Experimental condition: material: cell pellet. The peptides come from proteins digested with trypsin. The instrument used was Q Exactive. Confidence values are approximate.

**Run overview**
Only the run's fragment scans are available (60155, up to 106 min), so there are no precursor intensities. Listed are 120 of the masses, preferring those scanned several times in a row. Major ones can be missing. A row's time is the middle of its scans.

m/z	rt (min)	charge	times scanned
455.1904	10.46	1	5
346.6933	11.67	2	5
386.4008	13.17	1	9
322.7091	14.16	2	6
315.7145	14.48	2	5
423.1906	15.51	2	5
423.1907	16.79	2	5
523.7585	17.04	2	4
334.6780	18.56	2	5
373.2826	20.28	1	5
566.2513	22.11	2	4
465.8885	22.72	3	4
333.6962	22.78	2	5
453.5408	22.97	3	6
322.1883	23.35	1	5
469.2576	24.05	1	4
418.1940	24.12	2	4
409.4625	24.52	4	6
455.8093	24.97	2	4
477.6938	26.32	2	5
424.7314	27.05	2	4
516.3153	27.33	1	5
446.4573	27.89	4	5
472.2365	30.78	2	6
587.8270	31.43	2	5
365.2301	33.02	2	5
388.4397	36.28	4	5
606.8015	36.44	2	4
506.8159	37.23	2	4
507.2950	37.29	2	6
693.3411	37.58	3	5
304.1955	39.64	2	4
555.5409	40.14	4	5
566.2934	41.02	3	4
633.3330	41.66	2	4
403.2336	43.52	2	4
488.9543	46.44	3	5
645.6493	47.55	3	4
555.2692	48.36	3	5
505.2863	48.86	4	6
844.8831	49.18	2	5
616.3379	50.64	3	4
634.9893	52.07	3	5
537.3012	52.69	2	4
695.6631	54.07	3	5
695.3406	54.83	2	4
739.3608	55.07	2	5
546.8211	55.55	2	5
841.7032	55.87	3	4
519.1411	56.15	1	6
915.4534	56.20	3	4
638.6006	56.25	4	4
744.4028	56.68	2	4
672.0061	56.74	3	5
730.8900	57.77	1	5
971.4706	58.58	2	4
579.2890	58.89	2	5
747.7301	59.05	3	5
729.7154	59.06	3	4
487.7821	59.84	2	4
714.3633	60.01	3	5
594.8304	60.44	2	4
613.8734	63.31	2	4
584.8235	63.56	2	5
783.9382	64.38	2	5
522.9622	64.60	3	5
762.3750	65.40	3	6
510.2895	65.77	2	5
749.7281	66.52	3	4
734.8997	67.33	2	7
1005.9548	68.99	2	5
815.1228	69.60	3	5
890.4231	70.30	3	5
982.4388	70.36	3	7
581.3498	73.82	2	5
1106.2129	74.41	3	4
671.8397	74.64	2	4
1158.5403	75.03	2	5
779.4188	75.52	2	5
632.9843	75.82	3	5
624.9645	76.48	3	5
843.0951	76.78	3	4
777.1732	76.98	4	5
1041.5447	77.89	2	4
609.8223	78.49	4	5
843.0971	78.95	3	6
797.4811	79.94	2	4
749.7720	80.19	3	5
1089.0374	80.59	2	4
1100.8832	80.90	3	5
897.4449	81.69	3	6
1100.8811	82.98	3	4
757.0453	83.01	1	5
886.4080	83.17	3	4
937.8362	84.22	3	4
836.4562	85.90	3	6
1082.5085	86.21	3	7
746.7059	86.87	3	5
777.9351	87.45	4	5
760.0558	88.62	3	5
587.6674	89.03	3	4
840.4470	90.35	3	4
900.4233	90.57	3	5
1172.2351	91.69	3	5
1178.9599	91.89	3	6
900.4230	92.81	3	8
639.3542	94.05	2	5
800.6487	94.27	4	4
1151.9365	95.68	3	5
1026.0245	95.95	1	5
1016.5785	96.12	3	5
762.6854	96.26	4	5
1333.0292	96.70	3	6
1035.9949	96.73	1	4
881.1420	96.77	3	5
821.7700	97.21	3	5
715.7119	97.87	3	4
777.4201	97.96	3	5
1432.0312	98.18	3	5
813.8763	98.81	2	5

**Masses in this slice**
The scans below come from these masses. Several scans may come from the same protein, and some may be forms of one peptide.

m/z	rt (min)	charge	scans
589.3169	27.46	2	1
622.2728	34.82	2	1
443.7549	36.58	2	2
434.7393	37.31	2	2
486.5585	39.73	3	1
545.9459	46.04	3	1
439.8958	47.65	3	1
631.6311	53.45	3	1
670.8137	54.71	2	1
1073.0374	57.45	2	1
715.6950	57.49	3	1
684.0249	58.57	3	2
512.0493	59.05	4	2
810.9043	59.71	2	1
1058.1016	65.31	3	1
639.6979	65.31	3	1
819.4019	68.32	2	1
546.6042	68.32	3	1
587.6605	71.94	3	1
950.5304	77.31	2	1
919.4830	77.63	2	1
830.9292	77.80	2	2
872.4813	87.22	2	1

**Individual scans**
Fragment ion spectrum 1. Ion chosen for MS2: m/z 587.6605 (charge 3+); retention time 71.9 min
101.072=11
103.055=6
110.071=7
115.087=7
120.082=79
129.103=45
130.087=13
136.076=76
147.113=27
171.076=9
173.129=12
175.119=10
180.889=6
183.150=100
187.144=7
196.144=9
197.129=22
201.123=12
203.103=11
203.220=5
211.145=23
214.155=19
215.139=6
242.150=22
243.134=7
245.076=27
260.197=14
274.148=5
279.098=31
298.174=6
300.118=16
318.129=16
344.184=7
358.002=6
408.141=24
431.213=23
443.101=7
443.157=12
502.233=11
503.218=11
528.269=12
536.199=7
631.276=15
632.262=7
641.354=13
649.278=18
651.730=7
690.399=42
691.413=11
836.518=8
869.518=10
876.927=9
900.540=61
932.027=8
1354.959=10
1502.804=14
Proposed peptide: QIYDEIVPISTELLK, 99%
Ion assignments:
136.076  imm. Y
900.540  y8
129.103  y1-H2O
690.399  y6
147.113  y1
408.141  internal YDE
431.213  internal ISTE
242.150  b2
214.155  a2
649.278  b5
300.118  internal STE-H2O
318.129  internal STE
631.276  b5-H2O
260.197  y2
1502.804  y13-NH3
641.354  internal PISTEL
130.087  y1-NH3
528.269  internal PISTE
502.233  b4-H2O
503.218  b4-NH3
101.072  a1
632.262  b5-NH3
187.144  y3 2+
344.184  internal TEL
298.174  internal PIS

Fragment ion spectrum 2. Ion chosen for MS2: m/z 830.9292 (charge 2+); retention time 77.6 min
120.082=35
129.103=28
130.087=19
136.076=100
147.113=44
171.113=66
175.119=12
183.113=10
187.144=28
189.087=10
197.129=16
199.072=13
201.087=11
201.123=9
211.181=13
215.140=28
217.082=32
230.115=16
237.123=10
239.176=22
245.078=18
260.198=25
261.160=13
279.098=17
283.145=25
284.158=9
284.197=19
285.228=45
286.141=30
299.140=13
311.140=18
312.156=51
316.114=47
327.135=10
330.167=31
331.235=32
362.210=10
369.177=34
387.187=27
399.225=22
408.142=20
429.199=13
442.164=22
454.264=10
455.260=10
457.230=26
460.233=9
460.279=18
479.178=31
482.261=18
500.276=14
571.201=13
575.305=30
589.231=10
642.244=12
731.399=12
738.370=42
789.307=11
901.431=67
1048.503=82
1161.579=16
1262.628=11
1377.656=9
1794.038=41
Proposed peptide: LGLDTLFYYDEALK, 99%
Ion assignments:
136.076  imm. Y
1048.503  y8
901.431  y7
171.113  b2
312.156  internal LDT-H2O
316.114  internal DEA
147.113  y1
738.370  y6
120.082  imm. F
217.082  internal DT
331.235  y3
479.178  internal YDEA
330.167  internal LDT
286.141  internal GLD
575.305  y5
187.144  internal TL-CO
129.103  y1-H2O
215.140  internal TL
387.187  internal GLDT
260.198  y2
283.145  internal FY-CO
442.164  internal YYD
399.225  b4
408.142  internal YDE
130.087  y1-NH3
284.197  b3
482.261  b5-H2O
460.279  y4
245.078  internal DE
311.140  internal FY
279.098  internal YD
1161.579  y9
197.129  internal TL-H2O
500.276  b5
261.160  internal LF
429.199  internal DEAL
571.201  internal YYDE
199.072  internal DT-H2O
299.140  internal YY-CO
201.087  internal EA
1262.628  y10
327.135  internal YY
589.231  internal FYYD
362.210  internal TLF
189.087  internal DT-CO
1377.656  y11

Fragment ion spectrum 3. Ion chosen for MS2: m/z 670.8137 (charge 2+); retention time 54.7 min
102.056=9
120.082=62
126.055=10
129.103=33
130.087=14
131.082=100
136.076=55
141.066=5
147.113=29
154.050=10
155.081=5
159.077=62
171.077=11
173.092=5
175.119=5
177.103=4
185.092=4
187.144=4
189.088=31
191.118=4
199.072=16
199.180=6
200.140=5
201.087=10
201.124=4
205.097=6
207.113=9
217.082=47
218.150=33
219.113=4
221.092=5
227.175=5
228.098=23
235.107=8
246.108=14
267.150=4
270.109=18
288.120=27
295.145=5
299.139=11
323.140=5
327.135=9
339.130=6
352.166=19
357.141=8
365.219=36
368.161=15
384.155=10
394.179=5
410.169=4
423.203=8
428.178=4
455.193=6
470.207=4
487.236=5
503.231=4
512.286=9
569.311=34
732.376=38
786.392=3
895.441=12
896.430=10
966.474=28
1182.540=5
Proposed peptide: SASEAYYGFFAK, 99%
Ion assignments:
131.082  a2
120.082  imm. F
159.077  b2
136.076  imm. Y
217.082  internal SE
732.376  y6
365.219  y3
569.311  y5
129.103  y1-H2O
218.150  y2
189.088  internal SE-CO
147.113  y1
966.474  y8
288.120  internal ASE
228.098  b3-H2O
352.166  internal GFF
270.109  internal ASE-H2O
199.072  internal SE-H2O
368.161  internal YGF
130.087  y1-NH3
246.108  b3
895.441  y7
299.139  internal YY-CO
384.155  internal YYG
201.087  internal EA
512.286  y4
207.113  internal AY-CO
102.056  imm. E
327.135  internal YY
423.203  internal GFFA
235.107  internal AY
357.141  b4-H2O
205.097  internal GF
455.193  internal AYYG
173.092  internal EA-CO
141.066  b2-H2O
221.092  internal YG
295.145  internal FF
200.140  y2-H2O
1182.540  y10
267.150  internal FF-CO
428.178  b5-H2O
219.113  internal FA
201.124  y2-NH3
191.118  internal FA-CO
177.103  internal GF-CO

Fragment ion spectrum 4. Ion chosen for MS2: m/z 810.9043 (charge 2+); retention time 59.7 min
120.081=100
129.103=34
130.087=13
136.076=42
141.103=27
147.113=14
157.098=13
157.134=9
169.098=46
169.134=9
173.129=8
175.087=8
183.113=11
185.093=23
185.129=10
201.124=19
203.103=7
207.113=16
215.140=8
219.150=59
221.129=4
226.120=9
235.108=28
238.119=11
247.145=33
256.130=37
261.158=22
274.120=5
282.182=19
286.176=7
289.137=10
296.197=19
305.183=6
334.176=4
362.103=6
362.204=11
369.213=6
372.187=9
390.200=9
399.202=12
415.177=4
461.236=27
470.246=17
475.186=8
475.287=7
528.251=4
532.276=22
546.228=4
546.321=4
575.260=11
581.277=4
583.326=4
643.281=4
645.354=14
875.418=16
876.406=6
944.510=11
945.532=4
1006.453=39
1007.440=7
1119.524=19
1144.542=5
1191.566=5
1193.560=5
Proposed peptide: VFSPAIMDDLAAENK, 99%
Ion assignments:
120.081  imm. F
219.150  a2
169.098  internal PA
1006.453  y9
256.130  internal SPA
129.103  y1-H2O
247.145  b2
235.108  internal FS
461.236  y4
141.103  internal PA-CO
185.093  internal SP
261.158  y2
532.276  y5
1119.524  y10
282.182  internal PAI
875.418  y8
207.113  internal FS-CO
645.354  y6
147.113  y1
157.098  internal SP-CO
130.087  y1-NH3
238.119  internal SPA-H2O
185.129  internal AI
157.134  internal AI-CO
372.187  y3-H2O
390.200  y3
475.186  internal IMDD
369.213  internal SPAI
362.103  internal MDD
528.251  internal PAIMD
334.176  b3
643.281  internal PAIMDD

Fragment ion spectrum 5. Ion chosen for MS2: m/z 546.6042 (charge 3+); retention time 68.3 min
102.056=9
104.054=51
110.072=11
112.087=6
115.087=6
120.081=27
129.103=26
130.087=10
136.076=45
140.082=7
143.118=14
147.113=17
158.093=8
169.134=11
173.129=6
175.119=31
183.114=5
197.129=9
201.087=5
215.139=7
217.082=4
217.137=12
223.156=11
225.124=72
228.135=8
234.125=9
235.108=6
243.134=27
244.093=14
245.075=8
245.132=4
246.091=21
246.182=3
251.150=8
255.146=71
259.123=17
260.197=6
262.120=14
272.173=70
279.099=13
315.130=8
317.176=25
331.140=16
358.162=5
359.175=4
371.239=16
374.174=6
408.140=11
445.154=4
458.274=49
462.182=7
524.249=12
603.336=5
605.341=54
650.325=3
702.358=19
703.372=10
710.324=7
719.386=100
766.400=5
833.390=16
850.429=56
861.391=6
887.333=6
Proposed peptide: NEAELDSIYDELVK, 90%
Ion assignments:
136.076  imm. Y
129.103  y1-H2O
147.113  y1
244.093  b2
130.087  y1-NH3
102.056  imm. E
315.130  b3
603.336  y5
766.400  y6
246.182  y2

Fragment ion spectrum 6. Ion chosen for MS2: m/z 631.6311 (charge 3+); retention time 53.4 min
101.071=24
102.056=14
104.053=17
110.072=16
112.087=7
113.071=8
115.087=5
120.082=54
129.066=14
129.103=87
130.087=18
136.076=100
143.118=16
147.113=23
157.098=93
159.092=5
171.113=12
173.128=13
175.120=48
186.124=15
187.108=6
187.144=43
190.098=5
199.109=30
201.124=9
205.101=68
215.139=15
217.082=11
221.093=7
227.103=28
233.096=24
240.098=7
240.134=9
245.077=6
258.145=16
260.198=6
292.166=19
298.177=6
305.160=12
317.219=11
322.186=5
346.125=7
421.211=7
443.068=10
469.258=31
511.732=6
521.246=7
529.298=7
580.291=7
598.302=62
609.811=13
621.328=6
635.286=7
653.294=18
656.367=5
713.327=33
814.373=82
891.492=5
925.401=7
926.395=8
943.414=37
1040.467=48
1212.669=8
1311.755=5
Proposed peptide: TMYKELSPETDEFFR, 99%
Ion assignments:
136.076  imm. Y
814.373  y6
205.101  a2
598.302  y4
120.082  imm. F
175.120  y1
1040.467  y8
943.414  y7
713.327  y5
469.258  y3
199.109  internal PE-CO
227.103  internal PE
233.096  b2
292.166  internal YK
653.294  b5
104.053  imm. M
258.145  internal KE
102.056  imm. E
173.128  internal LS-CO
305.160  y2-NH3
217.082  internal TD
240.134  internal KE-H2O
201.124  internal LS
926.395  y7-NH3
925.401  y7-H2O
635.286  b5-H2O
580.291  y4-H2O
112.087  imm. R-NH3
346.125  internal ETD
421.211  internal YKE
298.177  internal LSP
511.732  y8-H2O 2+
245.077  internal DE
322.186  y2

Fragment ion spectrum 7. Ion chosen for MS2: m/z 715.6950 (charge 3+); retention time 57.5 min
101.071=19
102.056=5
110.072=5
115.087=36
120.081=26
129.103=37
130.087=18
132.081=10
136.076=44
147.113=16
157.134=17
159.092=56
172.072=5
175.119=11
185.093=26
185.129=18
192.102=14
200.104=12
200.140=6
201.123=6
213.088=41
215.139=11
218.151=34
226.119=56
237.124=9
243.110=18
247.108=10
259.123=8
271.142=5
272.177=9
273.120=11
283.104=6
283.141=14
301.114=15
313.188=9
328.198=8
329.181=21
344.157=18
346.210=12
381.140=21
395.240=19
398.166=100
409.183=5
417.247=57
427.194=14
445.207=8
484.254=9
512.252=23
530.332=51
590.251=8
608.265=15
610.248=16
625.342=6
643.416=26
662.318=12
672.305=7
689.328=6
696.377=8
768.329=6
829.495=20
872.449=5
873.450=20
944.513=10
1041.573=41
Proposed peptide: YTTGNAVPQGDPDWIIAQAK, 99%
Ion assignments:
398.166  internal PQGD
417.247  y4
159.092  imm. W
530.332  y5
136.076  imm. Y
1041.573  y9
129.103  y1-H2O
218.151  y2
643.416  y6
512.252  internal PDWI
329.181  y3-NH3
829.495  y7
101.071  imm. Q
243.110  internal GNA
344.157  internal TGNA
130.087  y1-NH3
147.113  y1
610.248  internal PQGDPD
608.265  b6
301.114  internal QGD
283.141  internal PQG
346.210  y3
273.120  internal TGN
944.513  y8
247.108  b2-H2O
237.124  a2
313.188  internal IAQ
696.377  internal PDWIIA
328.198  y3-H2O
200.140  y2-H2O
689.328  b7-H2O
201.123  y2-NH3
271.142  internal AQA

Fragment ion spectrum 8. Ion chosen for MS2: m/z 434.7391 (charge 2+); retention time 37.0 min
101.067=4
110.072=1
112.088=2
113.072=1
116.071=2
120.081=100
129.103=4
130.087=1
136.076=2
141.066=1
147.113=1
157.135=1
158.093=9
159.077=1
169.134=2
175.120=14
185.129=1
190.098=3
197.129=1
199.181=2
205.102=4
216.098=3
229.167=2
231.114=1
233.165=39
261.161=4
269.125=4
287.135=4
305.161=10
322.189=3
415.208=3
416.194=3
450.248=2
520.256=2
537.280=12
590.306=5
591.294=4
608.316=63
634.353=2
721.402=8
Proposed peptide: FIASQFR, 99%
Ion assignments:
120.081  imm. F
608.316  y5
233.165  a2
175.120  y1
537.280  y4
305.161  y2-NH3
158.093  y1-NH3
721.402  y6
590.306  y5-H2O
261.161  b2
269.125  internal ASQ-H2O
591.294  y5-NH3
287.135  internal ASQ
322.189  y2
216.098  internal SQ
450.248  y3
112.088  imm. R-NH3
520.256  y4-NH3
185.129  internal IA
157.135  internal IA-CO
159.077  internal AS
141.066  internal AS-H2O

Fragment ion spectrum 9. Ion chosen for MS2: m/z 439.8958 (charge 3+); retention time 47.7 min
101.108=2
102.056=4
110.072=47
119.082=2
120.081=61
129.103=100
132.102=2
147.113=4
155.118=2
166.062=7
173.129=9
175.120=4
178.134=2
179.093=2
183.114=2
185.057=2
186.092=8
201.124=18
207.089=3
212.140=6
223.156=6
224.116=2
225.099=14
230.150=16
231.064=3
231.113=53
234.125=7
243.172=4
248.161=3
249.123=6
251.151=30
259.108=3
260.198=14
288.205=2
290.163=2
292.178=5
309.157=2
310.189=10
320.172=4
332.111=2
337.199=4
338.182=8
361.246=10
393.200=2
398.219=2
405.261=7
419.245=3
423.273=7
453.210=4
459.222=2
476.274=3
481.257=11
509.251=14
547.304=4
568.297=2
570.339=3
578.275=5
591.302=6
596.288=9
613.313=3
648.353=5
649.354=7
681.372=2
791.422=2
Proposed peptide: EFLHSIDDTKL, 95%
Ion assignments:
120.081  imm. F
110.072  imm. H
260.198  y2
509.251  b4-H2O
361.246  y3
596.288  b5-H2O
338.182  internal LHS
591.302  y5
249.123  a2
320.172  internal LHS-H2O
453.210  internal HSID
102.056  a1
243.172  y2-NH3
259.108  b2-H2O
476.274  y4
132.102  y1
398.219  internal FLH
791.422  y7
332.111  internal DDT
101.108  imm. K

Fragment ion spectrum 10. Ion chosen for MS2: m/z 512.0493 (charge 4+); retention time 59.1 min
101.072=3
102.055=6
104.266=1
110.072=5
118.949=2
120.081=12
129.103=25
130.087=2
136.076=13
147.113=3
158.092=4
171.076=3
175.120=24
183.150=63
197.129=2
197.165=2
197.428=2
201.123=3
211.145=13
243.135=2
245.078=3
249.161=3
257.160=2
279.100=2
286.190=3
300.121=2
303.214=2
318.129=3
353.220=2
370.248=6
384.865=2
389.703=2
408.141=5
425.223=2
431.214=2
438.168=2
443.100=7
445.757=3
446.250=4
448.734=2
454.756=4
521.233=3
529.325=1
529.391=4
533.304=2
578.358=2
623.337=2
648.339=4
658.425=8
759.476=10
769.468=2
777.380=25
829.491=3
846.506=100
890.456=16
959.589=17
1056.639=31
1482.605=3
Proposed peptide: KQIYDEIVPISTELLKR, 99%
Ion assignments:
846.506  y7
183.150  internal PI-CO
1056.639  y9
777.380  b6
175.120  y1
959.589  y8
890.456  b7
211.145  internal PI
136.076  imm. Y
759.476  y6
658.425  y5
102.055  imm. E
370.248  b3
408.141  internal YDE
648.339  b5
529.391  y4
158.092  y1-NH3
201.123  internal IS
245.078  internal DE
318.129  internal STE
101.072  imm. Q
286.190  y2-NH3
829.491  y7-NH3
303.214  y2
300.121  internal STE-H2O
257.160  b2
533.304  b4
431.214  internal ISTE
578.358  y10 2+
197.129  internal VP
279.100  internal YD
353.220  b3-NH3
243.135  internal EI

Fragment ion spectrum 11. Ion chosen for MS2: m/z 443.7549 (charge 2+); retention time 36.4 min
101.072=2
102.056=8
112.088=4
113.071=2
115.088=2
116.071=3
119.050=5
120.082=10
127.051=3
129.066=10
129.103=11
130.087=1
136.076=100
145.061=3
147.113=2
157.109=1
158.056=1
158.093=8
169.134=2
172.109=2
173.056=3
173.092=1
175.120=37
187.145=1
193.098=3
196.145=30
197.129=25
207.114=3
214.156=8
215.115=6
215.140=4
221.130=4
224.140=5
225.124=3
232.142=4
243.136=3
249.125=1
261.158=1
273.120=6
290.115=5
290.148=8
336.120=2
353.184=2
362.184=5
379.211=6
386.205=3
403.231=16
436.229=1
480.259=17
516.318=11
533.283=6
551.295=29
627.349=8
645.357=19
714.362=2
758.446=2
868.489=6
Proposed peptide: QIEIIDR, 99%
Ion assignments:
175.120  y1
645.357  y5
403.231  y3
516.318  y4
214.156  a2
102.056  imm. E
627.349  y5-H2O
290.148  y2
158.093  y1-NH3
273.120  y2-NH3
224.140  b2-H2O
112.088  imm. R-NH3
225.124  b2-NH3
386.205  y3-NH3
758.446  y6
353.184  b3-H2O
101.072  a1
157.109  y1-H2O
Another precursor seems to contribute: DGYATFGR (2+, m/z 443.71): b2 173.056, y2 232.142, b3 336.120, y3 379.211, y4 480.259, y5 551.295, y6 714.362

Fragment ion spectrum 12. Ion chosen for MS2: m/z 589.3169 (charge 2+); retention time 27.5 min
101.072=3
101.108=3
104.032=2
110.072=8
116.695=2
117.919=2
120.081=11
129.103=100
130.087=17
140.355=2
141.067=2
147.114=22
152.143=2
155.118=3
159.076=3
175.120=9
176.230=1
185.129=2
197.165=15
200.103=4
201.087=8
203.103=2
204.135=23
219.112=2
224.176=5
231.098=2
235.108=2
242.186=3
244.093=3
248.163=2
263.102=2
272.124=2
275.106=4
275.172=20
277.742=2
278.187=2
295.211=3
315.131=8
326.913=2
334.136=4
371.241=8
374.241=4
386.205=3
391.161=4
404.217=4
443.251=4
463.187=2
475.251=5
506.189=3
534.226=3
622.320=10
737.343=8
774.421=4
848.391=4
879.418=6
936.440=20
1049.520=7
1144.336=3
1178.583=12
Proposed peptide: KLAQDFAEAGK, 99%
Ion assignments:
129.103  y1-H2O
204.135  y2
147.114  y1
275.172  y3
936.440  y9
130.087  y1-NH3
120.081  imm. F
622.320  y6
737.343  y7
201.087  internal AE
315.131  internal AQD
1049.520  y10
475.251  y5
224.176  b2-H2O
200.103  internal AQ
404.217  y4
848.391  y8-NH3
391.161  internal QDF
774.421  b7
101.072  imm. Q
244.093  internal QD
101.108  a1
386.205  y4-H2O
242.186  b2
295.211  b3-H2O
219.112  internal FA
272.124  internal AEA
235.108  internal DF-CO
185.129  internal LA
263.102  internal DF

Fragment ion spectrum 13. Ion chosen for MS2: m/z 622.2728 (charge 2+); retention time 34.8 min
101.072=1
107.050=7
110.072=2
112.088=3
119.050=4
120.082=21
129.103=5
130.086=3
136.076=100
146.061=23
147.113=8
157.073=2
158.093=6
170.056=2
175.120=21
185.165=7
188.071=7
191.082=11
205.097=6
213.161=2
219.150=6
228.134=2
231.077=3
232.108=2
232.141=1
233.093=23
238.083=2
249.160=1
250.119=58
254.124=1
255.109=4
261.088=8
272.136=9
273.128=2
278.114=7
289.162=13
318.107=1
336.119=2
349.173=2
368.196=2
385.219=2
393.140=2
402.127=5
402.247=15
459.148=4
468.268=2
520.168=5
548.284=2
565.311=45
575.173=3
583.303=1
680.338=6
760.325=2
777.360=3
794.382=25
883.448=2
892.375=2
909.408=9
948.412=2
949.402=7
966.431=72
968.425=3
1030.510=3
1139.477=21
Proposed peptide: NYGDNDYLNR, 99%
Ion assignments:
136.076  imm. Y
966.431  y8
250.119  a2
565.311  y4
794.382  y6
175.120  y1
402.247  y3
289.162  y2
272.136  y2-NH3
909.408  y7
261.088  b2-NH3
278.114  b2
949.402  y8-NH3
680.338  y5
158.093  y1-NH3
402.127  internal GDND
777.360  y6-NH3
112.088  imm. R-NH3
948.412  y8-H2O
393.140  internal NDY
548.284  y4-NH3
385.219  y3-NH3
336.119  internal YGD
228.134  internal LN
892.375  y7-NH3
318.107  b3-NH3

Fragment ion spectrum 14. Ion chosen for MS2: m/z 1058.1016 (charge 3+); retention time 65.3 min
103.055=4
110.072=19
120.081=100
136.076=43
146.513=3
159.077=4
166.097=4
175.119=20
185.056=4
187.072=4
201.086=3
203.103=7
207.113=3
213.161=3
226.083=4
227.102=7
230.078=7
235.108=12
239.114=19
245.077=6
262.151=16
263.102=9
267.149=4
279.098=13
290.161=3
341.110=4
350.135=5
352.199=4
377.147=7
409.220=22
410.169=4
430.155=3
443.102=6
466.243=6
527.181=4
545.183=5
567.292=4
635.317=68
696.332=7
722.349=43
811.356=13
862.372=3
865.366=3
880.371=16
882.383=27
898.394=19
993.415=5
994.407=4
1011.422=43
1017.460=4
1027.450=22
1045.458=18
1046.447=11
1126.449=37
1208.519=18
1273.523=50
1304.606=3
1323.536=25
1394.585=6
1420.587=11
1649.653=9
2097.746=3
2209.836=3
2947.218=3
Proposed peptide: HTINTEDSFYDAENDFFDEC[+57.0215]SPEFSR, 99%
Ion assignments:
120.081  imm. F
635.317  y5
1273.523  y10
722.349  y6
1011.422  y8
136.076  imm. Y
1126.449  y9
882.383  y7
409.220  y3
1027.450  b9-H2O
175.119  y1
898.394  b8
239.114  b2
110.072  imm. H
1045.458  b9
1208.519  b10
262.151  y2
880.371  b8-H2O
811.356  b7
279.098  internal YD
235.108  internal SF
1420.587  y11
1649.653  y13
263.102  internal DF
696.332  b6
230.078  internal ND
227.102  internal PE
377.147  internal NDF
466.243  b4
1394.585  b12
245.077  internal ED
993.415  y8-H2O
350.135  internal DSF
159.077  internal DA-CO
187.072  internal DA
1017.460  a9
994.407  y8-NH3
410.169  internal DFF
567.292  b5
352.199  b3
430.155  internal DAEN
201.086  internal AE
207.113  internal SF-CO

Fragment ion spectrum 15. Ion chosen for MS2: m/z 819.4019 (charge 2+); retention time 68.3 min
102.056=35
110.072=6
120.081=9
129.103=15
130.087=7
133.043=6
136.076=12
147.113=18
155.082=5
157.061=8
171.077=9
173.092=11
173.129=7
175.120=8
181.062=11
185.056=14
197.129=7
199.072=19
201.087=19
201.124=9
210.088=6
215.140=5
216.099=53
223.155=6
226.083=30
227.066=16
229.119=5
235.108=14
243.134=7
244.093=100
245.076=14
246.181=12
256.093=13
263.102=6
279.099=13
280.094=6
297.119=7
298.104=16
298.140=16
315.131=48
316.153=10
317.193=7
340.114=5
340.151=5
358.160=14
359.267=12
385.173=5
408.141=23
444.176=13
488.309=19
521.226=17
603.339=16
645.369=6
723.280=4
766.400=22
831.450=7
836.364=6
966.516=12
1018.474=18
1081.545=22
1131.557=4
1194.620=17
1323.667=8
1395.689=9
Same neutral mass as scan 5, at another charge and at about the same time. The peaks in common include that scan's b2, b3, y1, y2, y5 and y6.
Proposed peptide: NEAELDSIYDELVK, 99%
Ion assignments:
244.093  b2
216.099  a2
315.131  b3
102.056  imm. E
226.083  b2-H2O
408.141  internal YDE
766.400  y6
1081.545  y9
488.309  y4
201.087  internal EA
147.113  y1
521.226  internal IYDE
1194.620  y10
227.066  b2-NH3
298.104  b3-NH3
298.140  internal LDS-H2O
603.339  y5
129.103  y1-H2O
358.160  internal ELD
245.076  internal DE
444.176  b4
279.099  internal YD
246.181  y2
136.076  imm. Y
359.267  y3
966.516  y8
173.092  internal EA-CO
316.153  internal LDS
201.124  internal SI
1323.667  y11
243.134  internal EL
130.087  y1-NH3
173.129  internal SI-CO
297.119  b3-H2O
340.151  internal ELD-H2O
229.119  internal LD
215.140  internal EL-CO

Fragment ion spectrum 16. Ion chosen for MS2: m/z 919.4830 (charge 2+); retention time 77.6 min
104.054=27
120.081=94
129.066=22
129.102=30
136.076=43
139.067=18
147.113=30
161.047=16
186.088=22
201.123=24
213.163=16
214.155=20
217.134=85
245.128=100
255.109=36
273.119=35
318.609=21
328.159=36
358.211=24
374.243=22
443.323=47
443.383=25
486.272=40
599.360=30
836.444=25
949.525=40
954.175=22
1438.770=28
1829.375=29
Proposed peptide: AGGSMPFLQLVEYANLK, 90%
Ion assignments:
120.081  imm. F
136.076  imm. Y
949.525  y8
486.272  internal PFLQ
255.109  b4-H2O
273.119  b4
129.102  y1-H2O
599.360  internal PFLQL
147.113  y1
104.054  imm. M
836.444  y7
358.211  internal PFL
186.088  b3
129.066  b2
374.243  y3

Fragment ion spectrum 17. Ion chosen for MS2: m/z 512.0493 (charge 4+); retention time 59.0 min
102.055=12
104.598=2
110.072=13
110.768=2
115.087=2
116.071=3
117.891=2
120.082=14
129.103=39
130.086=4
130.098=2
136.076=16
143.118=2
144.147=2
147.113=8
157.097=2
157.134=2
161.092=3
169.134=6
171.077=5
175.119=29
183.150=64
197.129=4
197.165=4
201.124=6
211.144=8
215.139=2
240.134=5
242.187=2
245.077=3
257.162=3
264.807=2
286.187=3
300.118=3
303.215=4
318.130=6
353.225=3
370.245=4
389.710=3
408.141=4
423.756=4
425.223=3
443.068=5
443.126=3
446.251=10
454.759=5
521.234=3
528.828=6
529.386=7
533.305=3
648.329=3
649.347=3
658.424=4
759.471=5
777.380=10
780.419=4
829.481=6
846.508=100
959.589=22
The same precursor as scan 10 and at about the same time. The peaks in common include that scan's b6, y1, y2, y4, y5, y6, y7 and y8.
Proposed peptide: KQIYDEIVPISTELLKR, 99%
Ion assignments:
846.508  y7
183.150  internal PI-CO
175.119  y1
959.589  y8
136.076  imm. Y
102.055  imm. E
777.380  b6
211.144  internal PI
529.386  y4
829.481  y7-NH3
528.828  y9 2+
318.130  internal STE
169.134  internal VP-CO
201.124  internal IS
240.134  b2-NH3
759.471  y6
197.129  internal VP
370.245  b3
303.215  y2
658.424  y5
423.756  y7 2+
408.141  internal YDE
300.118  internal STE-H2O
533.305  b4
648.329  b5
286.187  y2-NH3
245.077  internal DE
257.162  b2
353.225  b3-NH3
242.187  internal LK

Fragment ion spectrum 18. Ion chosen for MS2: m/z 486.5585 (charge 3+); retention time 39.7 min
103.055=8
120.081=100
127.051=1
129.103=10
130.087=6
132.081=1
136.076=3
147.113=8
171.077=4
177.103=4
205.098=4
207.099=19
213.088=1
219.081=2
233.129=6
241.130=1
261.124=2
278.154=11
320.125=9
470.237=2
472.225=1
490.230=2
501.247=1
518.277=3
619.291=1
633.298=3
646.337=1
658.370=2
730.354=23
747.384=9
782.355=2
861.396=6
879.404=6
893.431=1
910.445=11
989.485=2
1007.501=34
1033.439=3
Proposed peptide: FGDMPYTRPDMK, 99%
Ion assignments:
120.081  imm. F
1007.501  y8
730.354  y6-NH3
910.445  y7
278.154  y2
129.103  y1-H2O
747.384  y6
320.125  b3
147.113  y1
130.087  y1-NH3
177.103  a2
205.098  b2
136.076  imm. Y
518.277  internal PYTR
989.485  y8-H2O
261.124  y2-NH3
470.237  internal TRPD
490.230  y4
646.337  y5
213.088  internal PD
472.225  y4-H2O

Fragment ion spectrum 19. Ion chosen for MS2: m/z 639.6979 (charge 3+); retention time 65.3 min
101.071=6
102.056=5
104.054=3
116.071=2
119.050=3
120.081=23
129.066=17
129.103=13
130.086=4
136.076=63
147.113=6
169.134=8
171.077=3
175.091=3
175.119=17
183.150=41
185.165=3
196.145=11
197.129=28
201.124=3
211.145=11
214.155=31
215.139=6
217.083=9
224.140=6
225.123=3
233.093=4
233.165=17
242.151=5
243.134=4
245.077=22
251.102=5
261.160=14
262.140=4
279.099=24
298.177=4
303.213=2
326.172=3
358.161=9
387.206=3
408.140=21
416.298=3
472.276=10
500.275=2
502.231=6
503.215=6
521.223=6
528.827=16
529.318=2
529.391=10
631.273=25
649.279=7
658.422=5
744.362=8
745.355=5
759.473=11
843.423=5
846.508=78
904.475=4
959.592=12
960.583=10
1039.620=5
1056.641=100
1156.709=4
Compared with scan 10, the neutral mass is about 128.10 Da lighter. The peaks in common include scan 10's y1, y2, y4, y5, y6, y7, y8 and y9. Shifted by that mass: scan 10's b3 to 242.151 (b2 here), b6 to 649.279 (b5 here).
Proposed peptide: QIYDEIVPISTELLKR, 99%
Ion assignments:
1056.641  y9
846.508  y7
136.076  imm. Y
183.150  internal PI-CO
214.155  a2
197.129  internal VP
631.273  b5-H2O
279.099  internal YD
245.077  internal DE
408.140  internal YDE
175.119  y1
528.827  y9 2+
959.592  y8
211.145  internal PI
759.473  y6
529.391  y4
217.083  internal DE-CO
358.161  internal DEI
744.362  b6-H2O
169.134  internal VP-CO
649.279  b5
502.231  b4-H2O
521.223  internal IYDE
503.215  b4-NH3
215.139  internal EI-CO
224.140  b2-H2O
101.071  a1
102.056  imm. E
251.102  internal YD-CO
658.422  y5
1039.620  y9-NH3
843.423  b7-H2O
242.151  b2
243.134  internal EI
298.177  internal PIS
201.124  internal IS
225.123  b2-NH3
387.206  b3-H2O
416.298  y3
303.213  y2

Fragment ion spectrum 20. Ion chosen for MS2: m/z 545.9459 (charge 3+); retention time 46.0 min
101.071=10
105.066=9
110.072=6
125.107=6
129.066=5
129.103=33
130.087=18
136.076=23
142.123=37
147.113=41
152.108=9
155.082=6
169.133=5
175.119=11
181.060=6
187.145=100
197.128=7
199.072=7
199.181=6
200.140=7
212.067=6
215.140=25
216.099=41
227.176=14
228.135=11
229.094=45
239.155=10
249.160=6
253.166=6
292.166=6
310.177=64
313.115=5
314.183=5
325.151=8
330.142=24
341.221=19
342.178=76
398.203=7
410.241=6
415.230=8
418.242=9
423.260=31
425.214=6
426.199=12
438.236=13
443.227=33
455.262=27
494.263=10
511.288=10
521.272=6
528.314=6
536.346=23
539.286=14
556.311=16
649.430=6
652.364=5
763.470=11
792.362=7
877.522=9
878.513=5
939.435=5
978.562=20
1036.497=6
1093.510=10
Proposed peptide: TLSQLGPFMQDKDR, 99%
Ion assignments:
187.145  a2
215.140  b2
175.119  y1
1093.510  y9
101.071  imm. Q
418.242  y3
197.128  b2-H2O
792.362  y6
1036.497  y8
939.435  y7
Another precursor seems to contribute: ITNNLLIYK (2+, m/z 546.33): y1 147.113, y2 310.177, y3 423.260, b4 443.227, y4 536.346, b5 556.311, y5 649.430, y6 763.470, y7 877.522, y8 978.562

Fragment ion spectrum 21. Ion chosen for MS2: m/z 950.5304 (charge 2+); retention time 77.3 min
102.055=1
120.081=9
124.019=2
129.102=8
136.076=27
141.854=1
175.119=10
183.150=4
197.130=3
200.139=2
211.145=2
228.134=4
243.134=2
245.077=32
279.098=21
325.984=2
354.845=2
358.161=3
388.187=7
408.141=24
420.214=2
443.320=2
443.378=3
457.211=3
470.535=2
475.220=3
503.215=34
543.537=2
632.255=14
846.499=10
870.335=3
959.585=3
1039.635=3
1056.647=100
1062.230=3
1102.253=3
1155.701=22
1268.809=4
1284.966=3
Compared with scan 19, the neutral mass is about 17.03 Da lighter. The peaks in common include that scan's y1, y7, y8 and y9. Shifted by that mass: that scan's b5 to 632.255.
Proposed peptide: [-17.0265]-QIYDEIVPISTELLKR, 99%
Ion assignments:
1056.647  y9
503.215  b4
245.077  internal DE
136.076  imm. Y
408.141  internal YDE
1155.701  y10
279.098  internal YD
632.255  b5
175.119  y1
846.499  y7
388.187  b3
183.150  internal PI-CO
1268.809  y11
475.220  a4
1039.635  y9-NH3
358.161  internal DEI
959.585  y8
197.130  a2
243.134  internal EI
211.145  internal PI
102.055  imm. E

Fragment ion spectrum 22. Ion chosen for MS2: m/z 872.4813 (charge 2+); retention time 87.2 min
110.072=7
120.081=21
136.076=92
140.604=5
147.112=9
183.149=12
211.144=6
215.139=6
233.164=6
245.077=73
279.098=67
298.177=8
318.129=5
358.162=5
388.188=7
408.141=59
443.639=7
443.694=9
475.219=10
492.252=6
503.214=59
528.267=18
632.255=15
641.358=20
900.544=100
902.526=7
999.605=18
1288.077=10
Against scan 1, the neutral mass is about 17.01 Da lighter. The peaks in common include scan 1's y1 and y8. Moved by the same mass: scan 1's b5 to 632.255.
Proposed peptide: [-17.0265]-QIYDEIVPISTELLK, 90%
Ion assignments:
900.544  y8
136.076  imm. Y
245.077  internal DE
279.098  internal YD
408.141  internal YDE
503.214  b4
528.267  internal PISTE
999.605  y9
632.255  b5
183.149  internal PI-CO
475.219  a4
147.112  y1
298.177  internal PIS
388.188  b3
211.144  internal PI
358.162  internal DEI
318.129  internal STE

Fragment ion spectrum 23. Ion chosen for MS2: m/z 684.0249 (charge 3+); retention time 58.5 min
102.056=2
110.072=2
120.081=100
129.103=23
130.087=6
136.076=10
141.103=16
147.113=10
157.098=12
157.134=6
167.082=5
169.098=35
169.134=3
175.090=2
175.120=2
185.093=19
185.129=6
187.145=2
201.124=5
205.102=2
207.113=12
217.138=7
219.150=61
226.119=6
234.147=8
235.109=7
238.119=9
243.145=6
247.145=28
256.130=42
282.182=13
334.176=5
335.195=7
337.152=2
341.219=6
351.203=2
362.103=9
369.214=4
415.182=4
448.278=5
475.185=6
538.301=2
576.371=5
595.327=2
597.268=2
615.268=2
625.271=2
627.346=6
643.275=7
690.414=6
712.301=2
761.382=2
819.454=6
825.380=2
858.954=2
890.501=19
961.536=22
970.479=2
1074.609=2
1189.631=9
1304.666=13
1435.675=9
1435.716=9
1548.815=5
Against scan 4, this peptide measures about 429.26 Da heavier. Shared peaks include scan 4's b2, b3 and y1. Moved by the same mass: scan 4's y2 to 690.414 (y6 here), y3 to 819.454 (y7 here), y4 to 890.501 (y8 here), y5 to 961.536 (y9 here), y6 to 1074.609 (y10 here).
Proposed peptide: VFSPAIMDDLAAENKLTSK, 99%
Ion assignments:
120.081  imm. F
219.150  a2
256.130  internal SPA
169.098  internal PA
247.145  b2
129.103  y1-H2O
961.536  y9
890.501  y8
185.093  internal SP
141.103  internal PA-CO
282.182  internal PAI
1304.666  y12
207.113  internal FS-CO
157.098  internal SP-CO
147.113  y1
1189.631  y11
238.119  internal SPA-H2O
362.103  internal MDD
1435.716  y13
234.147  y2
335.195  y3
235.109  internal FS
643.275  internal PAIMDD
819.454  y7
130.087  y1-NH3
185.129  internal AI
475.185  internal IMDD
690.414  y6
157.134  internal AI-CO
243.145  internal NK
1548.815  y14
334.176  b3
448.278  y4
576.371  y5
167.082  internal SP-H2O
415.182  internal DDLA
369.214  internal SPAI
1074.609  y10
102.056  imm. E
858.954  y16 2+
595.327  y11 2+

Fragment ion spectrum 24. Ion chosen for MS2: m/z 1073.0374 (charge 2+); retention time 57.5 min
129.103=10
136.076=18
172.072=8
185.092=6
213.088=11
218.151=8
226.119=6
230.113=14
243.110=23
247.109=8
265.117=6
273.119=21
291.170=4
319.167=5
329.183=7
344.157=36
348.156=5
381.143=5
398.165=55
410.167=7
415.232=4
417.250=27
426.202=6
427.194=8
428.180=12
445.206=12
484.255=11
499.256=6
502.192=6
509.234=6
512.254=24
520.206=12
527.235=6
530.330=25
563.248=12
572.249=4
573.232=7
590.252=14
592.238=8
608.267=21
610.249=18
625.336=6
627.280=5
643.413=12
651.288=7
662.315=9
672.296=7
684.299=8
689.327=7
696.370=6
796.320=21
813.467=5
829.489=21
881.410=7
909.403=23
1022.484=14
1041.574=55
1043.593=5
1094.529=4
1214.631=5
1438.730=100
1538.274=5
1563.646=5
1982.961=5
The same neutral mass as scan 7, in a different charge state and at about the same time. Recurring here: scan 7's b6, y2, y4, y5, y6, y7 and y9.
Proposed peptide: YTTGNAVPQGDPDWIIAQAK, 90%
Ion assignments:
1438.730  y13
1041.574  y9
398.165  internal PQGD
344.157  internal TGNA
417.250  y4
530.330  y5
243.110  internal GNA
273.119  internal TGN
829.489  y7
608.267  b6
136.076  imm. Y
610.249  internal PQGDPD
590.252  b6-H2O
520.206  b5-NH3
643.413  y6
213.088  internal DP
129.103  y1-H2O
172.072  internal GN
218.151  y2
247.109  b2-H2O
689.327  b7-H2O
329.183  y3-NH3
625.336  internal PDWII
226.119  internal PQ
696.370  internal PDWIIA
265.117  b2
185.092  internal DP-CO
348.156  b3-H2O

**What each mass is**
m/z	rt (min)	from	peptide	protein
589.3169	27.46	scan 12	KLAQDFAEAGK	Oligoendopeptidase, M3 family (A0A0B7GTG3)
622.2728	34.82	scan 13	NYGDNDYLNR	Oligoendopeptidase, M3 family (A0A0B7GTG3)
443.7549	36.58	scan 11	QIEIIDR	Oligoendopeptidase, M3 family (A0A0B7GTG3)
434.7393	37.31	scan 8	FIASQFR	Oligoendopeptidase, M3 family (A0A0B7GTG3)
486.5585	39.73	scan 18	FGDMPYTRPDMK	Oligoendopeptidase, M3 family (A0A0B7GTG3)
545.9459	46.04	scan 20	TLSQLGPFMQDKDR	Oligoendopeptidase, M3 family (A0A0B7GTG3)
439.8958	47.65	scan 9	EFLHSIDDTKL	Oligoendopeptidase, M3 family (A0A0B7GTG3)
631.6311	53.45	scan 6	TMYKELSPETDEFFR	Oligoendopeptidase, M3 family (A0A0B7GTG3)
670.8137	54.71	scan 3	SASEAYYGFFAK	Oligoendopeptidase, M3 family (A0A0B7GTG3)
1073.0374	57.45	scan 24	YTTGNAVPQGDPDWIIAQAK	Oligoendopeptidase, M3 family (A0A0B7GTG3)
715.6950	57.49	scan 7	YTTGNAVPQGDPDWIIAQAK	Oligoendopeptidase, M3 family (A0A0B7GTG3)
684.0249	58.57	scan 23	VFSPAIMDDLAAENKLTSK	Oligoendopeptidase, M3 family (A0A0B7GTG3)
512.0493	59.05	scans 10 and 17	KQIYDEIVPISTELLKR	Oligoendopeptidase, M3 family (A0A0B7GTG3)
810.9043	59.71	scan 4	VFSPAIMDDLAAENK	Oligoendopeptidase, M3 family (A0A0B7GTG3)
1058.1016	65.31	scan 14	HTINTEDSFYDAENDFFDEC[+57.0215]SPEFSR	Oligoendopeptidase, M3 family (A0A0B7GTG3)
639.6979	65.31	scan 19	QIYDEIVPISTELLKR	Oligoendopeptidase, M3 family (A0A0B7GTG3)
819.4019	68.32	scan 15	NEAELDSIYDELVK	Oligoendopeptidase, M3 family (A0A0B7GTG3)
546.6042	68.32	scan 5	NEAELDSIYDELVK	Oligoendopeptidase, M3 family (A0A0B7GTG3)
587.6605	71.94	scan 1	QIYDEIVPISTELLK	Oligoendopeptidase, M3 family (A0A0B7GTG3)
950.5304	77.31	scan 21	[-17.0265]-QIYDEIVPISTELLKR	Oligoendopeptidase, M3 family (A0A0B7GTG3)
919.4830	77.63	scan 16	AGGSMPFLQLVEYANLK	Oligoendopeptidase, M3 family (A0A0B7GTG3)
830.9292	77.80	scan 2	LGLDTLFYYDEALK	Oligoendopeptidase, M3 family (A0A0B7GTG3)
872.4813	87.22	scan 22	[-17.0265]-QIYDEIVPISTELLK	Oligoendopeptidase, M3 family (A0A0B7GTG3)

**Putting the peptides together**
- Scans 1, 2, 3, 4, 5, 6, 7, 8, 9, 10, 11, 12, 13, 14, 15, 16, 17, 18, 19, 20, 21, 22, 23 and 24: 19 peptides of Oligoendopeptidase, M3 family (TPHV1_230011, A0A0B7GTG3, Treponema phagedenis). These scans cover residues 15-37, 48-54, 73-98, 107-113, 134-152, 170-183, 188-213, 250-266, 271-319, 473-482, 533-549 and 566-576 of its 576 residues.